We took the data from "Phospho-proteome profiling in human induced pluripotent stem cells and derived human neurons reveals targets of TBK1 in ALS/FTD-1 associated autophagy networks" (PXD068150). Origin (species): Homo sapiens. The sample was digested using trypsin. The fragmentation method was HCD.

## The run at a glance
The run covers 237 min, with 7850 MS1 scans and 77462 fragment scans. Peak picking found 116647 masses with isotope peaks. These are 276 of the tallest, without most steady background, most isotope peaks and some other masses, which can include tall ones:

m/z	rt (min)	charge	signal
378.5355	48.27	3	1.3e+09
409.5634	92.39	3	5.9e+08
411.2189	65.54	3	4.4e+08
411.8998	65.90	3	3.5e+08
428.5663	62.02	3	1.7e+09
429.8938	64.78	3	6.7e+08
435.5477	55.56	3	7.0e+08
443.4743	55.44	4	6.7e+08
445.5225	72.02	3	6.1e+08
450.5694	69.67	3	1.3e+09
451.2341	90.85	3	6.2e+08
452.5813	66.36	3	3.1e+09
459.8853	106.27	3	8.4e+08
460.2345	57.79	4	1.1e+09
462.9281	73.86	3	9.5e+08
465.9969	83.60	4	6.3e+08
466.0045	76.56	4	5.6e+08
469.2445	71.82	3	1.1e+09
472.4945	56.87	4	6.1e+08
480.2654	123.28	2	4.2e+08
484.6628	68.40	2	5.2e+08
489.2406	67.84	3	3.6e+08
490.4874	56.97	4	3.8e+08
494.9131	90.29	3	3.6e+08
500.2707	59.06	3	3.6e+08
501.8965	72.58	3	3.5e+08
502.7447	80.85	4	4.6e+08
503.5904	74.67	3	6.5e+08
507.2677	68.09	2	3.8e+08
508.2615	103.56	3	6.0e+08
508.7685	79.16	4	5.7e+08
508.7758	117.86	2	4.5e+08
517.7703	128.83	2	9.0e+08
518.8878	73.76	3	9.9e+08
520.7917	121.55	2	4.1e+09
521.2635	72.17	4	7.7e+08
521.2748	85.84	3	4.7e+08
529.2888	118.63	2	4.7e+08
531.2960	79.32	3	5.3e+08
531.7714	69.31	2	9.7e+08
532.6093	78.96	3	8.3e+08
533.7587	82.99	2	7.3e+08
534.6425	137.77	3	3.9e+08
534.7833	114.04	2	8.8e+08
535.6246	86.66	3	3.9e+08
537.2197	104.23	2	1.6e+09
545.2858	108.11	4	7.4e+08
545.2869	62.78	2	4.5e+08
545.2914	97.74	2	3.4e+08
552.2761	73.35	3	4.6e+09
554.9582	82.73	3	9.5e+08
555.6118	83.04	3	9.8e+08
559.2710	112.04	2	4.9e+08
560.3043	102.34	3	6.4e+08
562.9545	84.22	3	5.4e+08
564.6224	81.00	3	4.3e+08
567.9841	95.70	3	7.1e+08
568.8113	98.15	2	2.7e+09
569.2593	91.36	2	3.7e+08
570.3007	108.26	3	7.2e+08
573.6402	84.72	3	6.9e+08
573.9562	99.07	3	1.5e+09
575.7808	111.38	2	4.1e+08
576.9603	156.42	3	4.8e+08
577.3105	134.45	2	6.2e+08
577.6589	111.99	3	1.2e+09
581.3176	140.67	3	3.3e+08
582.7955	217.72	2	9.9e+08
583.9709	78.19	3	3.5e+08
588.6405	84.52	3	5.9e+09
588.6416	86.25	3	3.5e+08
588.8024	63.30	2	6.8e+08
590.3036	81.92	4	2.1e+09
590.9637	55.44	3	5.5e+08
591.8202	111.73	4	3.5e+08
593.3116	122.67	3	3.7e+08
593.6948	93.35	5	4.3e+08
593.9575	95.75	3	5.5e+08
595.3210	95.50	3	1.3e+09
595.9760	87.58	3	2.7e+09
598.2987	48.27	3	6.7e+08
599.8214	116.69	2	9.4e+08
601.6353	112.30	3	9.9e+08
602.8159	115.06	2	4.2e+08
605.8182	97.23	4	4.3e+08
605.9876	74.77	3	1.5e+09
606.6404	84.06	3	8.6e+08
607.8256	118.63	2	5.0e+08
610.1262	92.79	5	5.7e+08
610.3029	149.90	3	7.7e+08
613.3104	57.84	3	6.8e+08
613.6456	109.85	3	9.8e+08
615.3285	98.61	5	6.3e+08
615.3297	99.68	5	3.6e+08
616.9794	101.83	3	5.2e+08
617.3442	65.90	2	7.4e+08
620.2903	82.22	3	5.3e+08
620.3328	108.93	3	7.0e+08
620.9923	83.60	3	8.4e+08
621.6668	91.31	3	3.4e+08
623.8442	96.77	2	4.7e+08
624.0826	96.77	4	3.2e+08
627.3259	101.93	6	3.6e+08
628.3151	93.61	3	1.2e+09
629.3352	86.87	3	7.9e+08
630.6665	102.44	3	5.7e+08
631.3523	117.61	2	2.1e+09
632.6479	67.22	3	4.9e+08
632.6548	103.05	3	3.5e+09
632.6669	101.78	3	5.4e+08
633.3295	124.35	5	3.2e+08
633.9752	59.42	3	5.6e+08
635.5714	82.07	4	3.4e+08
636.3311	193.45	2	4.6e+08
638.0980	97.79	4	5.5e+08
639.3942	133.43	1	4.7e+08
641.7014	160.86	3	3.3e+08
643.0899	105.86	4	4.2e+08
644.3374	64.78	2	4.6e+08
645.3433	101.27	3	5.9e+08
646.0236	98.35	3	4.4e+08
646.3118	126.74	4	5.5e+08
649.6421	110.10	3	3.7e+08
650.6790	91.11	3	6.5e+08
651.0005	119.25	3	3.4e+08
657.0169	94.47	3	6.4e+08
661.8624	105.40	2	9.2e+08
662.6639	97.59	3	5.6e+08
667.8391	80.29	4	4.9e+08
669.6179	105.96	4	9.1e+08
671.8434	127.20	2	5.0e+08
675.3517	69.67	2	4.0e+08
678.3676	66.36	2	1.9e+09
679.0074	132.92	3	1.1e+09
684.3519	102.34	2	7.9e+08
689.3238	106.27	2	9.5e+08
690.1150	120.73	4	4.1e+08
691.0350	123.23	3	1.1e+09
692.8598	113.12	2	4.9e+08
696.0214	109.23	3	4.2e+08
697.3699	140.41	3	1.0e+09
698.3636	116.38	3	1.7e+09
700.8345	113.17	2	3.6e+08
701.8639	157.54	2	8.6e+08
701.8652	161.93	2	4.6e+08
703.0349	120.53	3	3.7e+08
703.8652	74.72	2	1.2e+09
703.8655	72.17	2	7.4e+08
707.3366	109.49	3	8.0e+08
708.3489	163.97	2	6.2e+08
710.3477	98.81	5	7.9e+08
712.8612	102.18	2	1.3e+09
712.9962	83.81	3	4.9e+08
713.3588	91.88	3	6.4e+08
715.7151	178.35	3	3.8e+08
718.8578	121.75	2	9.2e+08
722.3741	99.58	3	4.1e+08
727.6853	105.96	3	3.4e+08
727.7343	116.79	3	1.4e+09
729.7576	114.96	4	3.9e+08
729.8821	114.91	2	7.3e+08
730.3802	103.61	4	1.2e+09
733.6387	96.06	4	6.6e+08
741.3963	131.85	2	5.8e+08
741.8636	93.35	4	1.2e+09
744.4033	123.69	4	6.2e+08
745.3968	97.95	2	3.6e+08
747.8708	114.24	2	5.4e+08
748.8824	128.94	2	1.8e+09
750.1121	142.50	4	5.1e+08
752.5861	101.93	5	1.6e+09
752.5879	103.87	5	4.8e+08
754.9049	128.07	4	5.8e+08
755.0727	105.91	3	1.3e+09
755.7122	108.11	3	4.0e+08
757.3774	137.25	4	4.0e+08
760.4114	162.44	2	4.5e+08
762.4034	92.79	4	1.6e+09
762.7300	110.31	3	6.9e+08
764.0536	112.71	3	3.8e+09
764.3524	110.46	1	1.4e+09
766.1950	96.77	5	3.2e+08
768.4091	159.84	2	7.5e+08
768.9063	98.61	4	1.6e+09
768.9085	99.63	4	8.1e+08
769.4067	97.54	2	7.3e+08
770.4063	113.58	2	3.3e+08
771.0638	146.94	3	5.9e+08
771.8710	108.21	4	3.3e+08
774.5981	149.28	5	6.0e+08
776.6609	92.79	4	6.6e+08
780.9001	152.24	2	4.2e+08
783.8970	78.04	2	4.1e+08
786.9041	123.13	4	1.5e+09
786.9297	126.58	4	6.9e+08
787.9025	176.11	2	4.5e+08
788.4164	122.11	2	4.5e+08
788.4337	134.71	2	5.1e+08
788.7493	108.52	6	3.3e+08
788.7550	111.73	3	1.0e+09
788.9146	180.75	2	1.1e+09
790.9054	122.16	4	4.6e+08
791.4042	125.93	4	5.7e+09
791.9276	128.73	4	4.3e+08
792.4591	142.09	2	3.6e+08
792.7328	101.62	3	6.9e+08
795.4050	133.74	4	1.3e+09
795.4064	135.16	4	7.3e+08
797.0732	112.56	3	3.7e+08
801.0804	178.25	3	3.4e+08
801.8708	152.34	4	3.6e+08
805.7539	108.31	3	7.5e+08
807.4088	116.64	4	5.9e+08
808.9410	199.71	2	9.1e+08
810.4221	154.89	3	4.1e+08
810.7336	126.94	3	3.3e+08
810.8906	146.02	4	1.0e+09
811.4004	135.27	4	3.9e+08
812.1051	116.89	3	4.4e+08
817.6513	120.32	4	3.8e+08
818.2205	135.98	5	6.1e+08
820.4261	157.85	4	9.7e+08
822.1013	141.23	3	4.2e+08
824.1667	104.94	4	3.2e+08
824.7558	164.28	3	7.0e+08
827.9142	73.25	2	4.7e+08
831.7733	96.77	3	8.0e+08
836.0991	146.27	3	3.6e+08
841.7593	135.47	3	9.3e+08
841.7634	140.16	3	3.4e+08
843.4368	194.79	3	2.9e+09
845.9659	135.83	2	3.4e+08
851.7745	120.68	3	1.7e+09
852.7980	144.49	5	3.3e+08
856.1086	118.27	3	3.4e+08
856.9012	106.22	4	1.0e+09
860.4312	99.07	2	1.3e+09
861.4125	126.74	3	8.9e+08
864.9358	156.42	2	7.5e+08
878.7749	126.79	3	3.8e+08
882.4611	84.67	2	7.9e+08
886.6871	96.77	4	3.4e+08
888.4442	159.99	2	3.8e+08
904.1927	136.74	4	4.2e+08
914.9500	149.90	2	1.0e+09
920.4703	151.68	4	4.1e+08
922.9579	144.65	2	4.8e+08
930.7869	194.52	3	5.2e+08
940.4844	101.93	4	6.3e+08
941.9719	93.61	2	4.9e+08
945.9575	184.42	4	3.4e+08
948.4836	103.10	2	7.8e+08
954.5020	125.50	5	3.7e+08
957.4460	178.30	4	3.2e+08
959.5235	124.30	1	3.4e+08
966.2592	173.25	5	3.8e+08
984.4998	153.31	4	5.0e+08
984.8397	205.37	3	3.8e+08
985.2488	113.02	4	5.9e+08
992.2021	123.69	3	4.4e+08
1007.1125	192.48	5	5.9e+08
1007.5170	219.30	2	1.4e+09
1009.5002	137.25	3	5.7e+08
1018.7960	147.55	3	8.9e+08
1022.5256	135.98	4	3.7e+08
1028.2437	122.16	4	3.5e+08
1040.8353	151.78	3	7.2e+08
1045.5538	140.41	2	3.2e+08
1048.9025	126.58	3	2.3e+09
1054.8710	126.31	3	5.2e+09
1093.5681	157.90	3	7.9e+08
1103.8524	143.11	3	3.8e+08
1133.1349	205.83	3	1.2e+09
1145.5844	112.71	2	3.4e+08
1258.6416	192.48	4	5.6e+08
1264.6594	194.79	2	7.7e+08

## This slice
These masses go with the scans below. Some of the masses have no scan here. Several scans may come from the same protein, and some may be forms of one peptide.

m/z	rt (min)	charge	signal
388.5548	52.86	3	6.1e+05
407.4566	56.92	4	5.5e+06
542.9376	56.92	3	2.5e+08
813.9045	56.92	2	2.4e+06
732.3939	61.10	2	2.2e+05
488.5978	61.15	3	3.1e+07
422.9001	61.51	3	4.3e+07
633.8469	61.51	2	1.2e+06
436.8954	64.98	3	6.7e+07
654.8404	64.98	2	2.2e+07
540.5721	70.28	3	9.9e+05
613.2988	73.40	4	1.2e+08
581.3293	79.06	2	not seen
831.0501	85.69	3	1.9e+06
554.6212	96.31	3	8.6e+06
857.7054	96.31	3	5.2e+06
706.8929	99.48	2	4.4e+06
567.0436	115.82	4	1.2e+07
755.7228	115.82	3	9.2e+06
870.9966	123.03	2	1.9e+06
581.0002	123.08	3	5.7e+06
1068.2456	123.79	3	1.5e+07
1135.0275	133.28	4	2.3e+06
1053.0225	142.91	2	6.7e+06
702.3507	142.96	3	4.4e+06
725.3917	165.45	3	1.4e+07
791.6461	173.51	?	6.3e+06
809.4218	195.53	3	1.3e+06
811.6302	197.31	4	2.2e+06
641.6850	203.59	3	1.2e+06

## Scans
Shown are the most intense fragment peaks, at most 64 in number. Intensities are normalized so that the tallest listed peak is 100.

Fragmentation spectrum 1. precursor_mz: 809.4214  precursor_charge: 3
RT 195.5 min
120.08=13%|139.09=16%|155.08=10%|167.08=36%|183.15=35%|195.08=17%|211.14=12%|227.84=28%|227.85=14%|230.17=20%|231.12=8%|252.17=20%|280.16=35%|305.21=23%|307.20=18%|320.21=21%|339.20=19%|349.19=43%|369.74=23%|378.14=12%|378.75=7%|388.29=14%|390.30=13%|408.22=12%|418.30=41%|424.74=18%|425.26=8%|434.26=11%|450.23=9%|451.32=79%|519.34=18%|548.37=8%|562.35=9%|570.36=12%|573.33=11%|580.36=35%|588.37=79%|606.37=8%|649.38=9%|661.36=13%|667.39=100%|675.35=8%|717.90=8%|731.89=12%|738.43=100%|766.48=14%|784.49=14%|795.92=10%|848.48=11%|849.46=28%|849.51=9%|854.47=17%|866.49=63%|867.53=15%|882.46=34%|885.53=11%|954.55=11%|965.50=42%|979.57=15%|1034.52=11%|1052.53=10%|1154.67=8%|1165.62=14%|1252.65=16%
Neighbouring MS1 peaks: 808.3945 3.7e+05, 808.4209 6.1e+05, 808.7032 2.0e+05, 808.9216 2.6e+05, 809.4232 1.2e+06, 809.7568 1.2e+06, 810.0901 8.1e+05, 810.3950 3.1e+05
Peptide call: [+304.2071]-LTS[+79.9663]PVTSIS[+79.9663]PIQASEK[+304.2071]
Match confidence: fair
Alternatives: [+304.2071]-LTS[+79.9663]PVTS[+79.9663]ISPIQASEK[+304.2071] - speculative
Localization is not certain.
Peak identities, taking the likeliest candidate:
183.15  PI-CO internal
211.14  PI internal
305.21  whole tag
339.20  PIQ internal
378.14  IS[+79.9663]P internal
390.30  a1
418.30  b1
424.74  y5-H2O^2
451.32  y1
519.34  b2
562.35  y2-H2O
573.33  y8-H3PO4^2
580.36  y2
588.37  b3-H3PO4
649.38  y3-H2O
667.39  y3
738.43  y4
784.49  b5-H3PO4
848.48  y5-H2O
849.46  y5-NH3
854.47  a5
866.49  y5
882.46  b5
885.53  b6-H3PO4
965.50  b6-H2O
979.57  y6
1052.53  b7-H2O
1165.62  b8-H2O
1252.65  b9-H3PO4

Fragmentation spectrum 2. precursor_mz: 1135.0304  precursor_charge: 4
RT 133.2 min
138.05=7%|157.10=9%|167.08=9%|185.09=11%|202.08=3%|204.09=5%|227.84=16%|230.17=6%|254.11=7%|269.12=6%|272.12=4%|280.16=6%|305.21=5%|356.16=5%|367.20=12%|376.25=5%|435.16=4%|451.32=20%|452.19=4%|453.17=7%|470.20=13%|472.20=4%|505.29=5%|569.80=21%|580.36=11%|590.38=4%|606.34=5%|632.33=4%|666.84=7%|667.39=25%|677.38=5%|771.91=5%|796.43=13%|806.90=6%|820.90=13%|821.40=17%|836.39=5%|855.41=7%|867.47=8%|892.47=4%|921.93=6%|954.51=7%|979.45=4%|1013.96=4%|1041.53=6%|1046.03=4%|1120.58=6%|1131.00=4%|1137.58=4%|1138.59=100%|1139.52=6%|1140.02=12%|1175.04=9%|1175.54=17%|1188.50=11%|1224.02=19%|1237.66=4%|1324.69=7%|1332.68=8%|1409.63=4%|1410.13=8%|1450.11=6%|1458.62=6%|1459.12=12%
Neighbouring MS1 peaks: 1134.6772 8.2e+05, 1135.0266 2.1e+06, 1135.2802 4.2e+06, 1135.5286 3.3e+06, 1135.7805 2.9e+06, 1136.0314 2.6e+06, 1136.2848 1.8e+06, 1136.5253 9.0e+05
Peptide call: [+304.2071]-AETASQSQRS[+79.9663]PISDNSGC[+57.0215]DAPGNSNPSLSVPSSAESEK[+304.2071]
Match confidence: good
Peak identities:
157.10  PS-CO internal
167.08  PS-H2O internal
185.09  PS internal
202.08  NS internal
254.11  PSS-H2O internal
269.12  PGN internal
272.12  PSS internal
305.21  whole tag
356.16  PGNS internal
376.25  b1
451.32  y1
470.20  PGNSN internal
472.20  PSSAE internal
505.29  b2
569.80  y8^2
580.36  y2
606.34  b3
632.33  b9^2
666.84  b10-H3PO4^2
667.39  y3
677.38  b4
771.91  b12-H3PO4^2
796.43  y4
820.90  b12^2
821.40  b12^2 iso1
855.41  b13-H2O^2
867.47  y5
892.47  b6
921.93  b14^2
954.51  y6
1013.96  b16-NH3^2
1041.53  y7
1046.03  y18^2
1120.58  y8-H2O
1131.00  b18^2
1138.59  y8
1139.52  b19-H3PO4^2
1140.02  b19-H3PO4^2 iso1
1175.04  b20-H3PO4^2
1175.54  b20-H3PO4^2 iso1
1188.50  b19^2
1224.02  b20^2
1237.66  y9
1324.69  y10
1332.68  b10-H3PO4
1409.63  b25-H3PO4^2
1410.13  b25-H3PO4^2 iso1
1450.11  b25-NH3^2
1458.62  b25^2
1459.12  b25^2 iso1

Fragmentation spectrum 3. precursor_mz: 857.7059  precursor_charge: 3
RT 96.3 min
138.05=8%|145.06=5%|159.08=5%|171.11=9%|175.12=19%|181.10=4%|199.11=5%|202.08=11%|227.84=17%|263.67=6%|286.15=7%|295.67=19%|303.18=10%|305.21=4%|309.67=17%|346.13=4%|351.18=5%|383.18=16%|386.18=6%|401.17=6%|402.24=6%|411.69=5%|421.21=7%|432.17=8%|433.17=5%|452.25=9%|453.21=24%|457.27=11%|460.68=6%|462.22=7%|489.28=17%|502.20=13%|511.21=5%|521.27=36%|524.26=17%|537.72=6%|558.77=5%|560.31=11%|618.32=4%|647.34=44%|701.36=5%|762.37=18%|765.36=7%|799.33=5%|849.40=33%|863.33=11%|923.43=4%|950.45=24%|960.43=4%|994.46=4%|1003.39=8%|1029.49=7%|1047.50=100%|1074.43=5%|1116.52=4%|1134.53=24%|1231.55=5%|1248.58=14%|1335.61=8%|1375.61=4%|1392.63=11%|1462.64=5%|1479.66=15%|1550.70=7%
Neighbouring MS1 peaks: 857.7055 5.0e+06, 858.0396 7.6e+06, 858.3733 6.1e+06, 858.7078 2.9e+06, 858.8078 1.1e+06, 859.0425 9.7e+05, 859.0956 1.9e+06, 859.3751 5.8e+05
Peptide call: [+304.2071]-M[+15.9949]S[+79.9663]PM[+15.9949]GTASGSNSPTSDSASVQR
Match confidence: firm
Peak identities:
145.06  SG internal
159.08  GT internal
171.11  PT-CO internal
175.12  y1
181.10  PT-H2O internal
199.11  PT internal
202.08  SN internal
286.15  y2-NH3
303.18  y2
305.21  whole tag
346.13  SGSN internal
401.17  PTSD internal
402.24  y3
452.25  b1
489.28  y4
521.27  b2-H3PO4
524.26  y10^2
558.77  y11-H2O^2
560.31  y5
618.32  b3-H3PO4
647.34  y6
762.37  y7
765.36  b4-H3PO4
799.33  b4-CH4SO
849.40  y8
863.33  b4
923.43  b6-H3PO4
950.45  y9
994.46  b7-H3PO4
1003.39  b6-H2O
1029.49  y10-H2O
1047.50  y10
1074.43  b7-H2O
1116.52  y11-H2O
1134.53  y11
1231.55  y12-NH3
1248.58  y12
1335.61  y13
1375.61  y14-NH3
1392.63  y14
1462.64  y15-NH3
1479.66  y15
1550.70  y16

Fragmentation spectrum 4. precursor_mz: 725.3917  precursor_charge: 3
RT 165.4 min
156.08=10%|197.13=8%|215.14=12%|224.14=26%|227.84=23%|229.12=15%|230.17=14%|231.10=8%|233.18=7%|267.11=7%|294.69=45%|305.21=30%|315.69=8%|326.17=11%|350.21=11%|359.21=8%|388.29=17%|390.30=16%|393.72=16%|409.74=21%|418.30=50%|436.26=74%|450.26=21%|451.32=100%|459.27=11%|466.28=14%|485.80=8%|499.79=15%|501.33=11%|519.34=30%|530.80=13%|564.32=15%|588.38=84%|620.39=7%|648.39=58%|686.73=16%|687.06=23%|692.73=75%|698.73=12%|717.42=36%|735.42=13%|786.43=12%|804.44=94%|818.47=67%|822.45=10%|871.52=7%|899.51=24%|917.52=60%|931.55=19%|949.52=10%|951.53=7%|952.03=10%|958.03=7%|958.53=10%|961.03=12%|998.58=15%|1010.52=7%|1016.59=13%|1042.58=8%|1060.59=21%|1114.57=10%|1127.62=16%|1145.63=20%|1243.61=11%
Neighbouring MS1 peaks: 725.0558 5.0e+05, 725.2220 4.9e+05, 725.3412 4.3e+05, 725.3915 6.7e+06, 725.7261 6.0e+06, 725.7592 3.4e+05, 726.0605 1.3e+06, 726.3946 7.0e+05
Peptide call: [+304.2071]-ITESS[+79.9663]LVEITEHK[+304.2071]
Match confidence: firm
Peak identities:
197.13  IT-H2O internal
215.14  IT internal
229.12  VE internal
231.10  TE internal
267.11  EH internal
294.69  y2^2
305.21  whole tag
350.21  y3-H2O^2
359.21  y3^2
390.30  a1
409.74  y4^2
418.30  b1
451.32  y1
466.28  y5^2
501.33  b2-H2O
519.34  b2
530.80  y6^2
588.38  y2
620.39  a3
648.39  b3
692.73  precursor-H3PO4^3
717.42  y3
735.42  b4
804.44  b5-H3PO4
818.47  y4
917.52  b6-H3PO4
931.55  y5
1016.59  b7-H3PO4
1042.58  y6-H2O
1060.59  y6
1114.57  b7
1145.63  b8-H3PO4
1243.61  b8

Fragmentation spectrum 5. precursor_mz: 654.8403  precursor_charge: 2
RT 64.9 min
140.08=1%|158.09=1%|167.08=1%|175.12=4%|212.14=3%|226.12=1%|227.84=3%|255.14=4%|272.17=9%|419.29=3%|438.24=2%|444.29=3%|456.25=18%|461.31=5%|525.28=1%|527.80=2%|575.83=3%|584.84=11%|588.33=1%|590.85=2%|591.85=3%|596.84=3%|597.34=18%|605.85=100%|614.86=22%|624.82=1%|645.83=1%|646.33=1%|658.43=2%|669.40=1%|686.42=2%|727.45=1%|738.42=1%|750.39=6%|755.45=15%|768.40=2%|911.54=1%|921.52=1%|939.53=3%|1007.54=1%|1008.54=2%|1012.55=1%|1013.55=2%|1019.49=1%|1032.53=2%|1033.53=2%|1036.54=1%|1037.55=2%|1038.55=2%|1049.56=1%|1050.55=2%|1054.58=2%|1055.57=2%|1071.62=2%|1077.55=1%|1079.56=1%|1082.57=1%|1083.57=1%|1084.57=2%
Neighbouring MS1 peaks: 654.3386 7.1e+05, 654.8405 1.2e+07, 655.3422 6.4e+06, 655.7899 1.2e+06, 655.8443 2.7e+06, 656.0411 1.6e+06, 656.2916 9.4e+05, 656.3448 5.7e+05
Peptide call: [+304.2071]-RPQS[+79.9663]PSPR
Match confidence: firm
Peak identities:
158.09  y1-NH3
175.12  y1
226.12  PQ internal
255.14  y2-NH3
272.17  y2
438.24  y4-H2O
456.25  y4
461.31  b1
525.28  y5-H3PO4
605.85  precursor-H3PO4^2
645.83  precursor-H2O^2
646.33  precursor-NH3^2
658.43  a3
669.40  b3-NH3
686.42  b3
750.39  y7-H3PO4
755.45  b4-H3PO4
939.53  b6-H3PO4
1019.49  b6-H2O

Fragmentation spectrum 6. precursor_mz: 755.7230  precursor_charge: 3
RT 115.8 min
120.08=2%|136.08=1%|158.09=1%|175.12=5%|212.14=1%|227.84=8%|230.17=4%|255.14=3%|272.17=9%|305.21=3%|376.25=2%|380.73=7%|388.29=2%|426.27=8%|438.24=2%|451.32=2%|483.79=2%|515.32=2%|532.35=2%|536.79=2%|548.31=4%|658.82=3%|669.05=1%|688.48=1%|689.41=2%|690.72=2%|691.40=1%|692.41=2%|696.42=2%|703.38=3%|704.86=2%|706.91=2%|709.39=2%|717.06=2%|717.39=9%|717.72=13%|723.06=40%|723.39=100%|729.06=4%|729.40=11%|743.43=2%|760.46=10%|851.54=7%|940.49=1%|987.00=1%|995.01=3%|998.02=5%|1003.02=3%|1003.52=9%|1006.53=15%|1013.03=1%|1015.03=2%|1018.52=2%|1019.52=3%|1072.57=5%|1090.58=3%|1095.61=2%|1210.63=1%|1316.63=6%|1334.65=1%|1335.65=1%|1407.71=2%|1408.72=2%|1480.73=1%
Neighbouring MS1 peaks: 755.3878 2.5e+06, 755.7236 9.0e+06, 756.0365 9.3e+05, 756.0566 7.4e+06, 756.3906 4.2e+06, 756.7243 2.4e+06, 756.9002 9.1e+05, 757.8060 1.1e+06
Peptide call: [+304.2071]-ARLDQS[+79.9663]DEDFK[+304.2071]PR
Match confidence: firm
Peak identities:
120.08  imm F
158.09  y1-NH3
175.12  y1
255.14  y2-NH3
272.17  y2
305.21  whole tag
376.25  b1
380.73  b4^2
426.27  y4^2
483.79  y5^2
515.32  b2-NH3
532.35  b2
536.79  b7-H3PO4^2
548.31  y6^2
658.82  b9-H3PO4^2
723.06  precursor-H3PO4^3
723.39  precursor-H3PO4^3 iso1
743.43  b4-NH3
760.46  b4
851.54  y4
1072.57  b7-H3PO4
1095.61  y6
1210.63  y7
1316.63  b9-H3PO4
1407.71  y9-H3PO4
1408.72  y9-H3PO4 iso1

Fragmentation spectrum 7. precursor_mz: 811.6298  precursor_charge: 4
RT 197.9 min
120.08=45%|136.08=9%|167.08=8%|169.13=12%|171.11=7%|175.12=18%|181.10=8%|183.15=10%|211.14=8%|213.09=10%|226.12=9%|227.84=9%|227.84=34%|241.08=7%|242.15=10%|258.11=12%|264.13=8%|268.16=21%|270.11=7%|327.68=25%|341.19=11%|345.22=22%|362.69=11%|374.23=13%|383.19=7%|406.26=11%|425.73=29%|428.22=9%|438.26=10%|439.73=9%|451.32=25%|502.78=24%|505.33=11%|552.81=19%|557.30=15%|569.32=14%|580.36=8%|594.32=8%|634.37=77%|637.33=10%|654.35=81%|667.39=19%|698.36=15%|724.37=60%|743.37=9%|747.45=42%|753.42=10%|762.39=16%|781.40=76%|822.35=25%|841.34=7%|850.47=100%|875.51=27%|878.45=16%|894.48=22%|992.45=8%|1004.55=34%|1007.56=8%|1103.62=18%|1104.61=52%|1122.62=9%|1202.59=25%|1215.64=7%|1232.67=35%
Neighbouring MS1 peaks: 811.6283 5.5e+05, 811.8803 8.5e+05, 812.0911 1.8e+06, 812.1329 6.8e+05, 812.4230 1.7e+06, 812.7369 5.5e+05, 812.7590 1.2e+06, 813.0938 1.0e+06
Peptide call: [+304.2071]-TYET[+79.9663]PPPS[+79.9663]PGLDPTFSNQPVPPDAVR
Match confidence: fair
Alternatives: [+304.2071]-TYET[+79.9663]PPPSPGLDPTFS[+79.9663]NQPVPPDAVR - speculative; [+304.2071]-TYET[+79.9663]PPPSPGLDPT[+79.9663]FSNQPVPPDAVR - speculative
Localization is not certain.
Peak identities, taking the likeliest candidate:
120.08  imm F
136.08  imm Y
175.12  y1
268.16  PGL internal
327.68  y6^2
345.22  y3
383.19  PGLD internal
406.26  b1
557.30  y5
569.32  b2
637.33  y6-NH3
654.35  y6
698.36  b3
753.42  y7
781.40  b4-H3PO4
850.47  y8
878.45  b5-H3PO4

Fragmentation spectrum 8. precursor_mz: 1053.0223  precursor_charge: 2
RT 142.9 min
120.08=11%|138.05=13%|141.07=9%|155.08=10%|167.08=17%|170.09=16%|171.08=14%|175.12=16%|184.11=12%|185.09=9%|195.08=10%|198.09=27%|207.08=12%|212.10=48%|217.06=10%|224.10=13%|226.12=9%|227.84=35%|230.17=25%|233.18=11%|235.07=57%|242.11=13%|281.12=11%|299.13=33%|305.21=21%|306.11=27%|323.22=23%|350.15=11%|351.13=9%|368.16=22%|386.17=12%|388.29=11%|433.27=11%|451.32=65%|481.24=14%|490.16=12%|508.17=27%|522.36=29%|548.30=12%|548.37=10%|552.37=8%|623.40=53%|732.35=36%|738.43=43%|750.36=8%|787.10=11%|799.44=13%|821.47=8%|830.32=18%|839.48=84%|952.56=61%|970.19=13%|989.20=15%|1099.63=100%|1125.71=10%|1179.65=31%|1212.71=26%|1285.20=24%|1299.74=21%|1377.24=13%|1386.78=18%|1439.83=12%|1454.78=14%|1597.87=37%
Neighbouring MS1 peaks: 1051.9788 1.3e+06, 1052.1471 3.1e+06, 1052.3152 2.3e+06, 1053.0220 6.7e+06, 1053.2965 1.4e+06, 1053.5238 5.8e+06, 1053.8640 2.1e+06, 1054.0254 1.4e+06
Peptide call: M[+15.9949]SASDPNSSIFLTDTAK[+304.2071]
Match confidence: firm
Peak identities:
120.08  imm F
171.08  b2-CH4SO
184.11  PN-CO internal
207.08  a2
212.10  PN internal
217.06  b2-H2O
235.07  b2
242.11  b3-CH4SO
281.12  PNS-H2O internal
299.13  PNS internal
305.21  whole tag
306.11  b3
386.17  PNSS internal
451.32  y1
490.16  b5-H2O
508.17  b5
522.36  y2
623.40  y3
738.43  y4
799.44  y12^2
821.47  y5-H2O
839.48  y5
952.56  y6
1099.63  y7
1212.71  y8
1299.74  y9
1386.78  y10
1597.87  y12

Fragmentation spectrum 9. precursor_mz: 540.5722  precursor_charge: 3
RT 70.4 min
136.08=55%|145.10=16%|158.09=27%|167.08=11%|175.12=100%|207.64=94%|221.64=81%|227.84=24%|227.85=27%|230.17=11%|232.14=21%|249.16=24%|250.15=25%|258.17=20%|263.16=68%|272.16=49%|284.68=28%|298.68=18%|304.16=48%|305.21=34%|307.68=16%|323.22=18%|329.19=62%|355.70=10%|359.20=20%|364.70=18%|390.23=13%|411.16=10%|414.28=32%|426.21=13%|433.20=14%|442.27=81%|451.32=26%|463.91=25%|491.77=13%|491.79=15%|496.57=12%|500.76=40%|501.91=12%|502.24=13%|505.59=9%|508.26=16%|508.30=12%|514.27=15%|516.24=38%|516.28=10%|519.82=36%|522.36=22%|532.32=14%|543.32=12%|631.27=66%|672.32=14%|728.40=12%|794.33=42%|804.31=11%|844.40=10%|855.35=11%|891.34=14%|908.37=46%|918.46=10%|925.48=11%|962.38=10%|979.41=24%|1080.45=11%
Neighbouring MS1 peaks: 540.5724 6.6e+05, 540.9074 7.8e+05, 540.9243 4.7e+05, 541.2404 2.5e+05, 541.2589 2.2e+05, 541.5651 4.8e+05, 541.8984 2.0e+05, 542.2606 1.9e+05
Peptide call: [+304.2071]-HTANYDT[+79.9663]EER
Match confidence: firm
Peak identities:
136.08  imm Y
158.09  y1-NH3
175.12  y1
221.64  b1^2
263.16  b2-H2O^2
272.16  b2^2
298.68  b3-H2O^2
304.16  y2
305.21  whole tag
307.68  b3^2
355.70  b4-H2O^2
364.70  b4^2
414.28  a1
433.20  y3
442.27  b1
516.24  y4-H3PO4
543.32  b2
631.27  y5-H3PO4
728.40  b4
794.33  y6-H3PO4
908.37  y7-H3PO4
979.41  y8-H3PO4
1080.45  y9-H3PO4

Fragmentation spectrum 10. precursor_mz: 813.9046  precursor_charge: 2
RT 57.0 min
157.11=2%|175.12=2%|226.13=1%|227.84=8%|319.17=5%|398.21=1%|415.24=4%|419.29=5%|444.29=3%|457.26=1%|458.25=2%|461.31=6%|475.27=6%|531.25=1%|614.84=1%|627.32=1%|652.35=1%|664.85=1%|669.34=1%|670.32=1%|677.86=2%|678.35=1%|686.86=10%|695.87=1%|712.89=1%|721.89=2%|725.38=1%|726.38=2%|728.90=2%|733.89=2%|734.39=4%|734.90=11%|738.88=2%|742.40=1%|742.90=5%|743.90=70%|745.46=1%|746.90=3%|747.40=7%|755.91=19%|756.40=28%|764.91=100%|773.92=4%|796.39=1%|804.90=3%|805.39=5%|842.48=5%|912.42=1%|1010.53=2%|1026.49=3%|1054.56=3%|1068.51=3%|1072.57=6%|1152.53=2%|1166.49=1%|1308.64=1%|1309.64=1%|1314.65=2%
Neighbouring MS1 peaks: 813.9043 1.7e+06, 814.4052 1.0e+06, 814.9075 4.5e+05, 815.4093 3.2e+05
Peptide call: [+304.2071]-RPNTS[+79.9663]PDRGSR
Match confidence: good
Alternatives: [+304.2071]-RPNT[+79.9663]SPDRGSR - speculative
Localization is not certain.
Peak identities, taking the likeliest candidate:
157.11  y1-H2O
175.12  y1
319.17  y3
457.26  y4-H2O
458.25  y4-NH3
461.31  b1
475.27  y4
669.34  y6-H2O
670.32  y6-NH3
677.86  b10-H3PO4^2
764.91  precursor-H3PO4^2
804.90  precursor-H2O^2
805.39  precursor-NH3^2
842.48  b5-H3PO4
1054.56  b7-H3PO4
1068.51  y10-H3PO4
1152.53  b7
1166.49  y10
1308.64  b8
1309.64  b8 iso1

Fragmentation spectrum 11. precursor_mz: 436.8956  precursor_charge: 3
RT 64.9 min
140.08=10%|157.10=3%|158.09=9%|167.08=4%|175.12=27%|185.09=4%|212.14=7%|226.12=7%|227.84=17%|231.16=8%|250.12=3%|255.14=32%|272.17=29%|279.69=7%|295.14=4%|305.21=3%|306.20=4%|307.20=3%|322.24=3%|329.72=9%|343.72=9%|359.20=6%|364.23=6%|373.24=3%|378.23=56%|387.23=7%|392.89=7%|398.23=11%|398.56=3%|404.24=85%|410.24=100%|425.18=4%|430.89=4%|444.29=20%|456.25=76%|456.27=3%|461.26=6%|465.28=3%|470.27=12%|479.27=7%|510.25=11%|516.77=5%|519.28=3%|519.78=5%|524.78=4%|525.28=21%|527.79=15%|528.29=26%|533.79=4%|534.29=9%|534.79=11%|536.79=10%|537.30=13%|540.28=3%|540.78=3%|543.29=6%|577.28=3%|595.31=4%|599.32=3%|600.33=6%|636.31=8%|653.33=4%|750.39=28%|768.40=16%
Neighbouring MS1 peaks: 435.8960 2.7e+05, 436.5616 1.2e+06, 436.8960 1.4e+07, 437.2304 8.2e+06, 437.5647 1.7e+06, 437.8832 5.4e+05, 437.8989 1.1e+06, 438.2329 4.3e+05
The same neutral mass as scan 5, at another charge and at about the same time. Shared peaks include scan 5's y1, y2 and y4.
Peptide call: [+304.2071]-RPQS[+79.9663]PSPR
Match confidence: firm
Peak identities:
157.10  PS-CO internal
158.09  y1-NH3
167.08  PS-H2O internal
175.12  y1
185.09  PS internal
226.12  PQ internal
231.16  b1^2
255.14  y2-NH3
272.17  y2
279.69  b2^2
305.21  whole tag
343.72  b3^2
359.20  y3
378.23  b4-H3PO4^2
404.24  precursor-H3PO4^3
430.89  precursor-H2O^3
456.25  y4
470.27  b6-H3PO4^2
510.25  b6-H2O^2
525.28  y5-H3PO4
653.33  y6-H3PO4
750.39  y7-H3PO4

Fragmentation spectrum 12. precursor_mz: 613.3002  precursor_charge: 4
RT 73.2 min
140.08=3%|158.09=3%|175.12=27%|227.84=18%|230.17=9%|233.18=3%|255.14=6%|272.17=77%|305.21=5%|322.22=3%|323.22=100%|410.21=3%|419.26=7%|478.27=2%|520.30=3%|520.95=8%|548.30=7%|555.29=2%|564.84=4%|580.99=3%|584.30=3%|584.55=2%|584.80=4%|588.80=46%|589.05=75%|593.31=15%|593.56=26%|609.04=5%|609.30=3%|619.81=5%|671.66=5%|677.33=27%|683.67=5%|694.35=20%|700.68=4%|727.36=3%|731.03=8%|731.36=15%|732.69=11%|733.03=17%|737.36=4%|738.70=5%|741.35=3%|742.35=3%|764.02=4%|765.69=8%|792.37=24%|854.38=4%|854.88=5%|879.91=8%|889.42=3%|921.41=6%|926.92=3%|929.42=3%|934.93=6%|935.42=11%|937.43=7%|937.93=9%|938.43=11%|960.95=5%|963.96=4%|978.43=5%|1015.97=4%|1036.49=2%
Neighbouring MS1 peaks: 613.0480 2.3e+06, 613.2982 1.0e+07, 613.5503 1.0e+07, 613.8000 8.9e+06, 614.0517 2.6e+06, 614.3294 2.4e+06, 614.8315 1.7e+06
Peptide call: no peptide assigned

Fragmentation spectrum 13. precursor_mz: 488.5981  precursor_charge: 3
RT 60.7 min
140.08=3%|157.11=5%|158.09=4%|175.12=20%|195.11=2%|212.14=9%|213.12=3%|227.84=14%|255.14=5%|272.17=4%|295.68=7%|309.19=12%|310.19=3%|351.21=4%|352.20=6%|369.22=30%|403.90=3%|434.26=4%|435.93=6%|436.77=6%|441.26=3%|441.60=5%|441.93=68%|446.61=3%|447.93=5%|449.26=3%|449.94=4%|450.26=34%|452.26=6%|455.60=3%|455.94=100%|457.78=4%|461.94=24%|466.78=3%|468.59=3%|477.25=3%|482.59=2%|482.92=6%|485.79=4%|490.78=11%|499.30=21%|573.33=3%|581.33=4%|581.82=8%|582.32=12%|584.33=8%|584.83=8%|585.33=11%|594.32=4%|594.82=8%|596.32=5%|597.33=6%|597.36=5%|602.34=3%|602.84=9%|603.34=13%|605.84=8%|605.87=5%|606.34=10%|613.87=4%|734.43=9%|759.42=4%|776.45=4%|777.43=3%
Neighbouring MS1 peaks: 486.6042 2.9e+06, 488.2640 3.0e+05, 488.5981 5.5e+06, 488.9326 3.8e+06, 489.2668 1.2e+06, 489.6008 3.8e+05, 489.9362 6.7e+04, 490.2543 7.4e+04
Peptide call: [+304.2071]-ERPART[+79.9663]PPR
Match confidence: firm
Peak identities:
157.11  y1-H2O
158.09  y1-NH3
175.12  y1
255.14  y2-NH3
272.17  y2
295.68  b2^2
351.21  y3-H2O
352.20  y3-NH3
369.22  y3
434.26  b1
449.26  b5-NH3^2
452.26  y4-H3PO4
455.94  precursor-H3PO4^3
457.78  b5^2
466.78  y8-H3PO4^2
482.59  precursor-H2O^3
482.92  precursor-NH3^3
499.30  b6-H3PO4^2
573.33  b2-NH3
776.45  y7-H3PO4

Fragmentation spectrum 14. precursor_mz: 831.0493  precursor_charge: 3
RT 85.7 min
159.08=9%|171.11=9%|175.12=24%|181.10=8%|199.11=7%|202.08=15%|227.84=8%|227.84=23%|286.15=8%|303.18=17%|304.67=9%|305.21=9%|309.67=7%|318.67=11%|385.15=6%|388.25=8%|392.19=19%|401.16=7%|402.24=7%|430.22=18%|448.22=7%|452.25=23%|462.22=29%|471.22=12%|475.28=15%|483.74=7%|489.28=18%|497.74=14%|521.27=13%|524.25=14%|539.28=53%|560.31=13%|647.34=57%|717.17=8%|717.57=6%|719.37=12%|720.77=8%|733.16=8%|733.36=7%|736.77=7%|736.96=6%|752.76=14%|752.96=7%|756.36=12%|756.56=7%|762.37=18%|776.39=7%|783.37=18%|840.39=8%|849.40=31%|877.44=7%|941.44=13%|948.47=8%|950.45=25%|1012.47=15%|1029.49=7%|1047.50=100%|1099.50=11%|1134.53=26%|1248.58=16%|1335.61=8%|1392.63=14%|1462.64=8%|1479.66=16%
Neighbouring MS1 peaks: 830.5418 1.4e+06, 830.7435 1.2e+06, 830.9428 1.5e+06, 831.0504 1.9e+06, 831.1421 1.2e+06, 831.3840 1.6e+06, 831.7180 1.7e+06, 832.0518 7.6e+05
Compared with scan 3, this peptide measures about 79.97 Da lighter. Recurring here: that scan's y9, y10, y10^2, y11, y12, y13, y14 and y15. Moved by the same mass: that scan's b4 to 783.37.
Peptide call: [+304.2071]-M[+15.9949]SPM[+15.9949]GTASGSNSPTSDSASVQR
Match confidence: firm
Peak identities:
159.08  GT internal
171.11  PT-CO internal
175.12  y1
181.10  PT-H2O internal
199.11  PT internal
202.08  SN internal
286.15  y2-NH3
303.18  y2
305.21  whole tag
401.16  PTSD internal
402.24  y3
452.25  b1
475.28  b2-CH4SO
489.28  y4
521.27  b2-H2O
524.25  y10^2
539.28  b2
560.31  y5
647.34  y6
719.37  b4-CH4SO
762.37  y7
776.39  b5-CH4SO
783.37  b4
840.39  b5
849.40  y8
877.44  b6-CH4SO
941.44  b6
948.47  b7-CH4SO
950.45  y9
1012.47  b7
1029.49  y10-H2O
1047.50  y10
1099.50  b8
1134.53  y11
1248.58  y12
1335.61  y13
1392.63  y14
1462.64  y15-NH3
1479.66  y15

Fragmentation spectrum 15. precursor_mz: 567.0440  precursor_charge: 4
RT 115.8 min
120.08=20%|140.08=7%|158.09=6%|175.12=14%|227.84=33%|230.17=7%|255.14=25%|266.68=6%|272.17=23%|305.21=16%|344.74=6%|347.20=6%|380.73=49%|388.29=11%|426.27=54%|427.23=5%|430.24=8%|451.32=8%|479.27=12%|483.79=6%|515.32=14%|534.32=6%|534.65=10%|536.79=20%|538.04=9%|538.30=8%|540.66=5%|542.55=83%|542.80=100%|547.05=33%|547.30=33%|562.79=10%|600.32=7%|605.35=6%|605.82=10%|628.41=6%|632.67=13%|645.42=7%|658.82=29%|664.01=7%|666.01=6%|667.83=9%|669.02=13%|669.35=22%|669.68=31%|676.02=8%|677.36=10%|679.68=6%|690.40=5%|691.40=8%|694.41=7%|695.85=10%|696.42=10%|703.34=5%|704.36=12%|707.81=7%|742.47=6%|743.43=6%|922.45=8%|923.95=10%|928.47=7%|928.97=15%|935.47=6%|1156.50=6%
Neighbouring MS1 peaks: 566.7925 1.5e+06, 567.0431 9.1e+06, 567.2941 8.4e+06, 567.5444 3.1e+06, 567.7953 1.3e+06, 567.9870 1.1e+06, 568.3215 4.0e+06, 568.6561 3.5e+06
The same neutral mass as scan 6, in a different charge state and at about the same time. Shared peaks include scan 6's b4^2, y1, y2, y4^2 and y5^2.
Peptide call: [+304.2071]-ARLDQS[+79.9663]DEDFK[+304.2071]PR
Match confidence: firm
Peak identities:
120.08  imm F
158.09  y1-NH3
175.12  y1
255.14  y2-NH3
266.68  b2^2
272.17  y2
305.21  whole tag
380.73  b4^2
426.27  y4^2
479.27  b6-H3PO4^2
483.79  y5^2
515.32  b2-NH3
536.79  b7-H3PO4^2
542.55  precursor-H3PO4^4
542.80  precursor-H3PO4^4 iso1
562.79  precursor-NH3^4
605.82  y7^2
628.41  b3-NH3
658.82  b9-H3PO4^2
704.36  y9-H3PO4^2
707.81  b9^2
743.43  b4-NH3

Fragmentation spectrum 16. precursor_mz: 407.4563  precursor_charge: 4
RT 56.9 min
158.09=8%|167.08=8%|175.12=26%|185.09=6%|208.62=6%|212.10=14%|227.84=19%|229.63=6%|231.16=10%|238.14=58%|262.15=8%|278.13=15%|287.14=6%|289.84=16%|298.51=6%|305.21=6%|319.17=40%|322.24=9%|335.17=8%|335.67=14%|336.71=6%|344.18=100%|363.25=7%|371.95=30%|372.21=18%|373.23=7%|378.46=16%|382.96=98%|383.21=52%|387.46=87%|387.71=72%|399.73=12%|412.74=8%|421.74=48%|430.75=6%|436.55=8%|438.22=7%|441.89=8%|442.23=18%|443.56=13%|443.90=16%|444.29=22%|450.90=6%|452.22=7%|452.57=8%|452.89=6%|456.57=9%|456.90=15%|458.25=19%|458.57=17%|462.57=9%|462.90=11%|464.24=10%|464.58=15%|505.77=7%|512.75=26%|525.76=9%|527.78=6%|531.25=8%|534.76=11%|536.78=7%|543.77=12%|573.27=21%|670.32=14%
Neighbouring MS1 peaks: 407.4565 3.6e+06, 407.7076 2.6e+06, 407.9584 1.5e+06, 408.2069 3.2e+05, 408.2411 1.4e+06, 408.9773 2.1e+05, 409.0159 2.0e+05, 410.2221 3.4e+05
Peptide call: [+304.2071]-RPNTS[+79.9663]PDRGSR
Match confidence: good
Alternatives: [+304.2071]-RPNT[+79.9663]SPDRGSR - speculative
Localization is not certain.
Peak identities, taking the likeliest candidate:
158.09  y1-NH3
175.12  y1
212.10  PN internal
229.63  y4-NH3^2
231.16  b1^2
238.14  y4^2
262.15  y2
287.14  y5-NH3^2
305.21  whole tag
319.17  y3
335.17  y6-H2O^2
335.67  y6-NH3^2
336.71  b3^2
344.18  y6^2
382.96  precursor-H3PO4^4
383.21  precursor-H3PO4^4 iso1
421.74  b5-H3PO4^2
458.25  y4-NH3
527.78  b7-H3PO4^2
534.76  y10-H3PO4^2
573.27  y5-NH3
670.32  y6-NH3

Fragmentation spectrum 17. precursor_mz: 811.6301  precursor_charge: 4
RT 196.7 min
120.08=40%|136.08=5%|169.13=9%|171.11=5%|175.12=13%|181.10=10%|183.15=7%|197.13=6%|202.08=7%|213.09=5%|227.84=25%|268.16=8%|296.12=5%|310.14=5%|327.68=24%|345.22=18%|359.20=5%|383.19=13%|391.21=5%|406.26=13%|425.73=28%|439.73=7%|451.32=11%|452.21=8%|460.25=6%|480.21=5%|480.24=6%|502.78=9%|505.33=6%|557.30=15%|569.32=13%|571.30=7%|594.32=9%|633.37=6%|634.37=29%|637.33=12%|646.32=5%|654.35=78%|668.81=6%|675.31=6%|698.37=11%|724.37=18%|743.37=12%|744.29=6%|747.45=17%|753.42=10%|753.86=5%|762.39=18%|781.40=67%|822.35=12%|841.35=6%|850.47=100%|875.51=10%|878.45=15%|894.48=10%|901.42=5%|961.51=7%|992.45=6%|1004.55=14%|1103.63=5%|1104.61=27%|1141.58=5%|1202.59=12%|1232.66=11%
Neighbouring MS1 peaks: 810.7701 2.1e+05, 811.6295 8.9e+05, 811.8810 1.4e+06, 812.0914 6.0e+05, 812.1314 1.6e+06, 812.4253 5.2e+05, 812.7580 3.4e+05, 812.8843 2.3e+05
Peptide call: [+304.2071]-TYET[+79.9663]PPPS[+79.9663]PGLDPTFSNQPVPPDAVR
Match confidence: good
Peak identities:
120.08  imm F
136.08  imm Y
169.13  PV-CO internal
171.11  GL internal
175.12  y1
197.13  PV internal
202.08  SN internal
213.09  DP internal
268.16  PGL internal
310.14  PPD internal
327.68  y6^2
345.22  y3
383.19  PGLD internal
406.26  b1
460.25  y4
480.24  PGLDP internal
557.30  y5
569.32  b2
637.33  y6-NH3
654.35  y6
675.31  PTFSNQ internal
698.37  b3
753.42  y7
781.40  b4-H3PO4
850.47  y8
878.45  b5-H3PO4
961.51  y9-NH3

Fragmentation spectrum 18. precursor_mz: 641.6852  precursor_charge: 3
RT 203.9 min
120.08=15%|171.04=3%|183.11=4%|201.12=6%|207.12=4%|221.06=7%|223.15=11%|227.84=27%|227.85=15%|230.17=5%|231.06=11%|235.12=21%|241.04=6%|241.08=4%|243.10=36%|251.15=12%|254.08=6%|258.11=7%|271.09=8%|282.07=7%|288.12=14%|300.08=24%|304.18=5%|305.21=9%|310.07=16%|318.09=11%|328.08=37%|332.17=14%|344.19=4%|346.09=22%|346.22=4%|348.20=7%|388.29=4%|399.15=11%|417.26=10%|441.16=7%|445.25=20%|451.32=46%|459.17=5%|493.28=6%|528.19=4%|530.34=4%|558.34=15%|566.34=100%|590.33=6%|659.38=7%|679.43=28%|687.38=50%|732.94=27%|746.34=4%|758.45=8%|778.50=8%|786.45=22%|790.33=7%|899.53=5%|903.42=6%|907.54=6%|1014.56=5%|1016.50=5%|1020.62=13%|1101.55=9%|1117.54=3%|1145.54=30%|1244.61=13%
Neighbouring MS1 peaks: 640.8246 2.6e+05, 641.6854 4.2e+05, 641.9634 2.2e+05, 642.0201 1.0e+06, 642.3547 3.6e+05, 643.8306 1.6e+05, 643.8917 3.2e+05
Peptide call: none found

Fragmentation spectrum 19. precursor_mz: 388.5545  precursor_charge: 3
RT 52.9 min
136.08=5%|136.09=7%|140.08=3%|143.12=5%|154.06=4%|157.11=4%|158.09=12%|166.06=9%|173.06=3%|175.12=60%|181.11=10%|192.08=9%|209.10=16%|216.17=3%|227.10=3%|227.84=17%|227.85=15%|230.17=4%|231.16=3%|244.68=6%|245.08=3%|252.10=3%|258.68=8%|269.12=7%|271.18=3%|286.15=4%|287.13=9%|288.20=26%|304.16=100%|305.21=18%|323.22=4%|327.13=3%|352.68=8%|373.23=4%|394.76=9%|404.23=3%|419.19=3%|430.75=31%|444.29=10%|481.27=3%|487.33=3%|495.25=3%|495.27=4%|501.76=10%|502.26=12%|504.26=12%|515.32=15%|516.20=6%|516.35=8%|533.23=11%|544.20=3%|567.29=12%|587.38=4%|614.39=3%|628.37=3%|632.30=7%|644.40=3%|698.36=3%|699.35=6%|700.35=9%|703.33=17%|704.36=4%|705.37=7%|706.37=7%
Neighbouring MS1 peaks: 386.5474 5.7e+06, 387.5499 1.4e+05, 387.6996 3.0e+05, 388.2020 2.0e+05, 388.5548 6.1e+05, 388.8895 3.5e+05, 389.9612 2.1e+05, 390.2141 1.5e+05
Peptide call: [+304.2071]-RAVNDER
Match confidence: good
Peak identities:
157.11  y1-H2O
158.09  y1-NH3
175.12  y1
231.16  b1^2
245.08  DE internal
286.15  y2-H2O
287.13  y2-NH3
304.16  y2
305.21  whole tag
373.23  b4^2
419.19  y3
430.75  b5^2
495.27  b6^2
515.32  b2-NH3
516.20  y4-NH3
533.23  y4
614.39  b3-NH3
632.30  y5
703.33  y6

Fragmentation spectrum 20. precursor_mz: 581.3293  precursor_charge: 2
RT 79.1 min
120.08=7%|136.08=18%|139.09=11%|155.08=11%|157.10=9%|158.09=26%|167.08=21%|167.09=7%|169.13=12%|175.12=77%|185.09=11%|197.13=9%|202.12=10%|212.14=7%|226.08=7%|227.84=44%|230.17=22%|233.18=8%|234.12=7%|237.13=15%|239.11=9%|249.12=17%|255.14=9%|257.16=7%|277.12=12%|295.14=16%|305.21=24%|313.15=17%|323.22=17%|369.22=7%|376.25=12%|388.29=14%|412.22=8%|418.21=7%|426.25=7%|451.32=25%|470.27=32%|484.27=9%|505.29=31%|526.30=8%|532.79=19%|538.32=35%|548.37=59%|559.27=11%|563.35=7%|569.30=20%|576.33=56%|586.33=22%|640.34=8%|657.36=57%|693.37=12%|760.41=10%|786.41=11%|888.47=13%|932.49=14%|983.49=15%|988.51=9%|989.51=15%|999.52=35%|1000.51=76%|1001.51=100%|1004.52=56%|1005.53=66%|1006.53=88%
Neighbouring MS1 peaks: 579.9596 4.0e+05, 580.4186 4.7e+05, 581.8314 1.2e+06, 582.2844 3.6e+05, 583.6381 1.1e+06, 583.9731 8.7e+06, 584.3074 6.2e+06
Peptide call: [+304.2071]-AEAPSQVR
Match confidence: firm
Peak identities:
158.09  y1-NH3
175.12  y1
257.16  y2-NH3
295.14  PSQ-H2O internal
305.21  whole tag
313.15  PSQ internal
376.25  b1
412.22  PSQV internal
505.29  b2
569.30  y5-NH3
576.33  b3
586.33  y5
640.34  y6-NH3
657.36  y6
760.41  b5
786.41  y7
888.47  b6

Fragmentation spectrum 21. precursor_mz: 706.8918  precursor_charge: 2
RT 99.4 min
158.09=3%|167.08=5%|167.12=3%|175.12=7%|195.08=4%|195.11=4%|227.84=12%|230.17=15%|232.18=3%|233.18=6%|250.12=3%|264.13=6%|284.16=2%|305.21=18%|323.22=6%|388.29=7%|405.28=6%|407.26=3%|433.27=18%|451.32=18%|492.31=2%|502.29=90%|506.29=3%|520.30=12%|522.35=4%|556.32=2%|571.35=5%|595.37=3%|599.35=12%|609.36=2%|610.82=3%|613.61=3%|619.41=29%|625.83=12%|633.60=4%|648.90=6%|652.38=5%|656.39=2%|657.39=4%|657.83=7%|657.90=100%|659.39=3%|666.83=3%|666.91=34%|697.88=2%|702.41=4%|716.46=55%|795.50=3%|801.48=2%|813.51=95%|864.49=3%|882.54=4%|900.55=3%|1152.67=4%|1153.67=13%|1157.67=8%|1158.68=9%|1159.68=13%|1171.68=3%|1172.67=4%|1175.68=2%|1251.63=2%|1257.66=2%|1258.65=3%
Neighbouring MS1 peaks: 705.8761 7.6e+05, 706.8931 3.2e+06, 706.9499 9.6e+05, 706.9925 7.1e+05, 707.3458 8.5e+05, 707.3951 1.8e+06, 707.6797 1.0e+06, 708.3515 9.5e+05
Peptide call: [+304.2071]-QS[+79.9663]PPPAK[+304.2071]
Match confidence: firm
Peak identities:
167.12  PP-CO internal
195.11  PP internal
305.21  whole tag
405.28  a1
407.26  y5^2
433.27  b1
451.32  y1
502.29  b2-H3PO4
522.35  y2
599.35  b3-H3PO4
619.41  y3
657.90  precursor-H3PO4^2
697.88  precursor-H2O^2
716.46  y4
813.51  y5
864.49  b6-H3PO4
882.54  y6-H3PO4

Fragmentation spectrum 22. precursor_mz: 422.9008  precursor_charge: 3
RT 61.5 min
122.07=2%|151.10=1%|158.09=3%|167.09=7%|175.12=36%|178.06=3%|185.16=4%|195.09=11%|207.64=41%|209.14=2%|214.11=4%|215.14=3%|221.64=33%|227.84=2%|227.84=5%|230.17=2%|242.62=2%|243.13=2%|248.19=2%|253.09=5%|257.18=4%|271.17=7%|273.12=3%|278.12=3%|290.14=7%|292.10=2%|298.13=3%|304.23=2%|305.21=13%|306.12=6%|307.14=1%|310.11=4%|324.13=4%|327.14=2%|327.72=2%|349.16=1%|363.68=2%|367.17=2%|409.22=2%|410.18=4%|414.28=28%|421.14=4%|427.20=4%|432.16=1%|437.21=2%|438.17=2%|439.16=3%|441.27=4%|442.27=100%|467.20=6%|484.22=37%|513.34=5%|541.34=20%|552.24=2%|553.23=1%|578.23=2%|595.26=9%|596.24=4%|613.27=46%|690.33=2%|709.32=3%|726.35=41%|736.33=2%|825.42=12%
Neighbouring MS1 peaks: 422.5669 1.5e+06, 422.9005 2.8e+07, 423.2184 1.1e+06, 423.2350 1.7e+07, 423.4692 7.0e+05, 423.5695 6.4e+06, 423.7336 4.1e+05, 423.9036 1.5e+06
Peptide call: [+304.2071]-HVLEGHDR
Match confidence: firm
Peak identities:
158.09  y1-NH3
167.09  GH-CO internal
175.12  y1
195.09  GH internal
214.11  y3^2
215.14  LE-CO internal
221.64  b1^2
242.62  y4^2
243.13  LE internal
253.09  HD internal
271.17  b2^2
273.12  y2-NH3
290.14  y2
298.13  y5-H2O^2
305.21  whole tag
306.12  EGH-H2O internal
307.14  y5^2
310.11  GHD internal
324.13  EGH internal
327.72  b3^2
363.68  y6^2
410.18  y3-NH3
414.28  a1
427.20  y3
437.21  LEGH internal
439.16  EGHD internal
442.27  b1
467.20  y4-NH3
484.22  y4
513.34  a2
541.34  b2
595.26  y5-H2O
596.24  y5-NH3
613.27  y5
709.32  y6-NH3
726.35  y6
825.42  y7

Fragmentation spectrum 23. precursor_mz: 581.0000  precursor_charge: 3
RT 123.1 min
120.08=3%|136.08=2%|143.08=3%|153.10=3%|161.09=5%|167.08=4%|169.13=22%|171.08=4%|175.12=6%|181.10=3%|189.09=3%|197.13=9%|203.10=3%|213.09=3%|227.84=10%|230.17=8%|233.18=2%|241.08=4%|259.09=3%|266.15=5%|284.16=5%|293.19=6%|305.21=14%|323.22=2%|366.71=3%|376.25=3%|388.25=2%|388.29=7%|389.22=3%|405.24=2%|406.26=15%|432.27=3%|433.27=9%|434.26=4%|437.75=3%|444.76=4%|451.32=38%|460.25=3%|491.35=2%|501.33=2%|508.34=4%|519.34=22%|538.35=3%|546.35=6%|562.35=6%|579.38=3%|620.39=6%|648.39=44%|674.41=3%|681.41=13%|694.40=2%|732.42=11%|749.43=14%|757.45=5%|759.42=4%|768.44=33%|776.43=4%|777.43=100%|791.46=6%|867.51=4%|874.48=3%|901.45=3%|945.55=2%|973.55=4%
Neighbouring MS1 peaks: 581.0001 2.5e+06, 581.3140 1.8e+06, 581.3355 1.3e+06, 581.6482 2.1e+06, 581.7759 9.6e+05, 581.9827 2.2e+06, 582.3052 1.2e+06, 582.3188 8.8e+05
Peptide call: [+304.2071]-TLEEPVSTEK[+304.2071]
Match confidence: firm
Peak identities:
161.09  ST-CO internal
169.13  PV-CO internal
171.08  ST-H2O internal
189.09  ST internal
197.13  PV internal
241.08  EE-H2O internal
259.09  EE internal
266.15  PVS-H2O internal
284.16  PVS internal
305.21  whole tag
406.26  b1
434.26  y5^2
451.32  y1
491.35  a2
501.33  b2-H2O
519.34  b2
562.35  y2-H2O
620.39  a3
648.39  b3
681.41  y3
749.43  a4
759.42  b4-H2O
768.44  y4
777.43  b4
867.51  y5
874.48  b5
945.55  a6
973.55  b6

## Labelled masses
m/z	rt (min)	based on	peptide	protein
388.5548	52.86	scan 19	[+304.2071]-RAVNDER	EMSY
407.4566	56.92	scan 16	[+304.2071]-RPNTS[+79.9663]PDRGSR (site uncertain)	ZC3H18
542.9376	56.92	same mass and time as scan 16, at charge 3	[+304.2071]-RPNTS[+79.9663]PDRGSR (site uncertain)	ZC3H18
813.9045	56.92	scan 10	[+304.2071]-RPNTS[+79.9663]PDRGSR (site uncertain)	ZC3H18
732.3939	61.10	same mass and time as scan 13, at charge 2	[+304.2071]-ERPART[+79.9663]PPR	ZC3H18
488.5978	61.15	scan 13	[+304.2071]-ERPART[+79.9663]PPR	ZC3H18
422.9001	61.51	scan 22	[+304.2071]-HVLEGHDR	COPA
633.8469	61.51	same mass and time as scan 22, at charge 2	[+304.2071]-HVLEGHDR	COPA
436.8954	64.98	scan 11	[+304.2071]-RPQS[+79.9663]PSPR	SCAF11
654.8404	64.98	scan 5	[+304.2071]-RPQS[+79.9663]PSPR	SCAF11
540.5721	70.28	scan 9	[+304.2071]-HTANYDT[+79.9663]EER	SCAF11
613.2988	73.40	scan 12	unknown	-
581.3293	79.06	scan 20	[+304.2071]-AEAPSQVR	CHPF2
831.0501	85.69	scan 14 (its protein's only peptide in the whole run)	[+304.2071]-M[+15.9949]SPM[+15.9949]GTASGSNSPTSDSASVQR	ZFAND5 (rests on one peptide)
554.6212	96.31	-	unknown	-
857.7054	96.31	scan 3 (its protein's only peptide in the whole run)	[+304.2071]-M[+15.9949]S[+79.9663]PM[+15.9949]GTASGSNSPTSDSASVQR	ZFAND5 (rests on one peptide)
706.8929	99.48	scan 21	[+304.2071]-QS[+79.9663]PPPAK[+304.2071]	ZC3H18
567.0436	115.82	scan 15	[+304.2071]-ARLDQS[+79.9663]DEDFK[+304.2071]PR	CHPF2
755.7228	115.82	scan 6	[+304.2071]-ARLDQS[+79.9663]DEDFK[+304.2071]PR	CHPF2
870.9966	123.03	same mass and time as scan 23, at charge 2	[+304.2071]-TLEEPVSTEK[+304.2071]	SCAF11
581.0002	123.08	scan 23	[+304.2071]-TLEEPVSTEK[+304.2071]	SCAF11
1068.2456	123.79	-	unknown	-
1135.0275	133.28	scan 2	[+304.2071]-AETASQSQRS[+79.9663]PISDNSGC[+57.0215]DAPGNSNPSLSVPSSAESEK[+304.2071]	SCAF11
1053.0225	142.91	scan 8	M[+15.9949]SASDPNSSIFLTDTAK[+304.2071]	WARS1
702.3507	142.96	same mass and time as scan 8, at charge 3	M[+15.9949]SASDPNSSIFLTDTAK[+304.2071]	WARS1
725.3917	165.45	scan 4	[+304.2071]-ITESS[+79.9663]LVEITEHK[+304.2071]	SCAF11
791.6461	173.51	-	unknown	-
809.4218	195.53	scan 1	[+304.2071]-LTS[+79.9663]PVTSIS[+79.9663]PIQASEK[+304.2071] (site uncertain)	EMSY
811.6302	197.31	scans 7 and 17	[+304.2071]-TYET[+79.9663]PPPS[+79.9663]PGLDPTFSNQPVPPDAVR	MPP2
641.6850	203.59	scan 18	unknown	-

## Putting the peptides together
- Scans 1 and 19: 2 peptides of BRCA2-interacting transcriptional repressor EMSY (EMSY, Q7Z589). These scans cover residues 69-75 and 1128-1143 of its 1322 residues.
- Scans 2, 4, 5, 9, 11 and 23: 5 peptides of Protein SCAF11 (SCAF11, Q99590). These scans cover residues 329-366, 460-469, 584-596, 813-820 and 1451-1460 of its 1463 residues.
- Scans 6, 15 and 20: 2 peptides of Chondroitin sulfate glucuronyltransferase (CHPF2, Q9P2E5). These scans cover residues 59-71 and 568-575 of its 772 residues.
- Scans 10, 13, 16 and 21: 3 peptides of Zinc finger CCCH domain-containing protein 18 (ZC3H18, Q86VM9). These scans cover residues 672-680 and 841-858 of its 953 residues.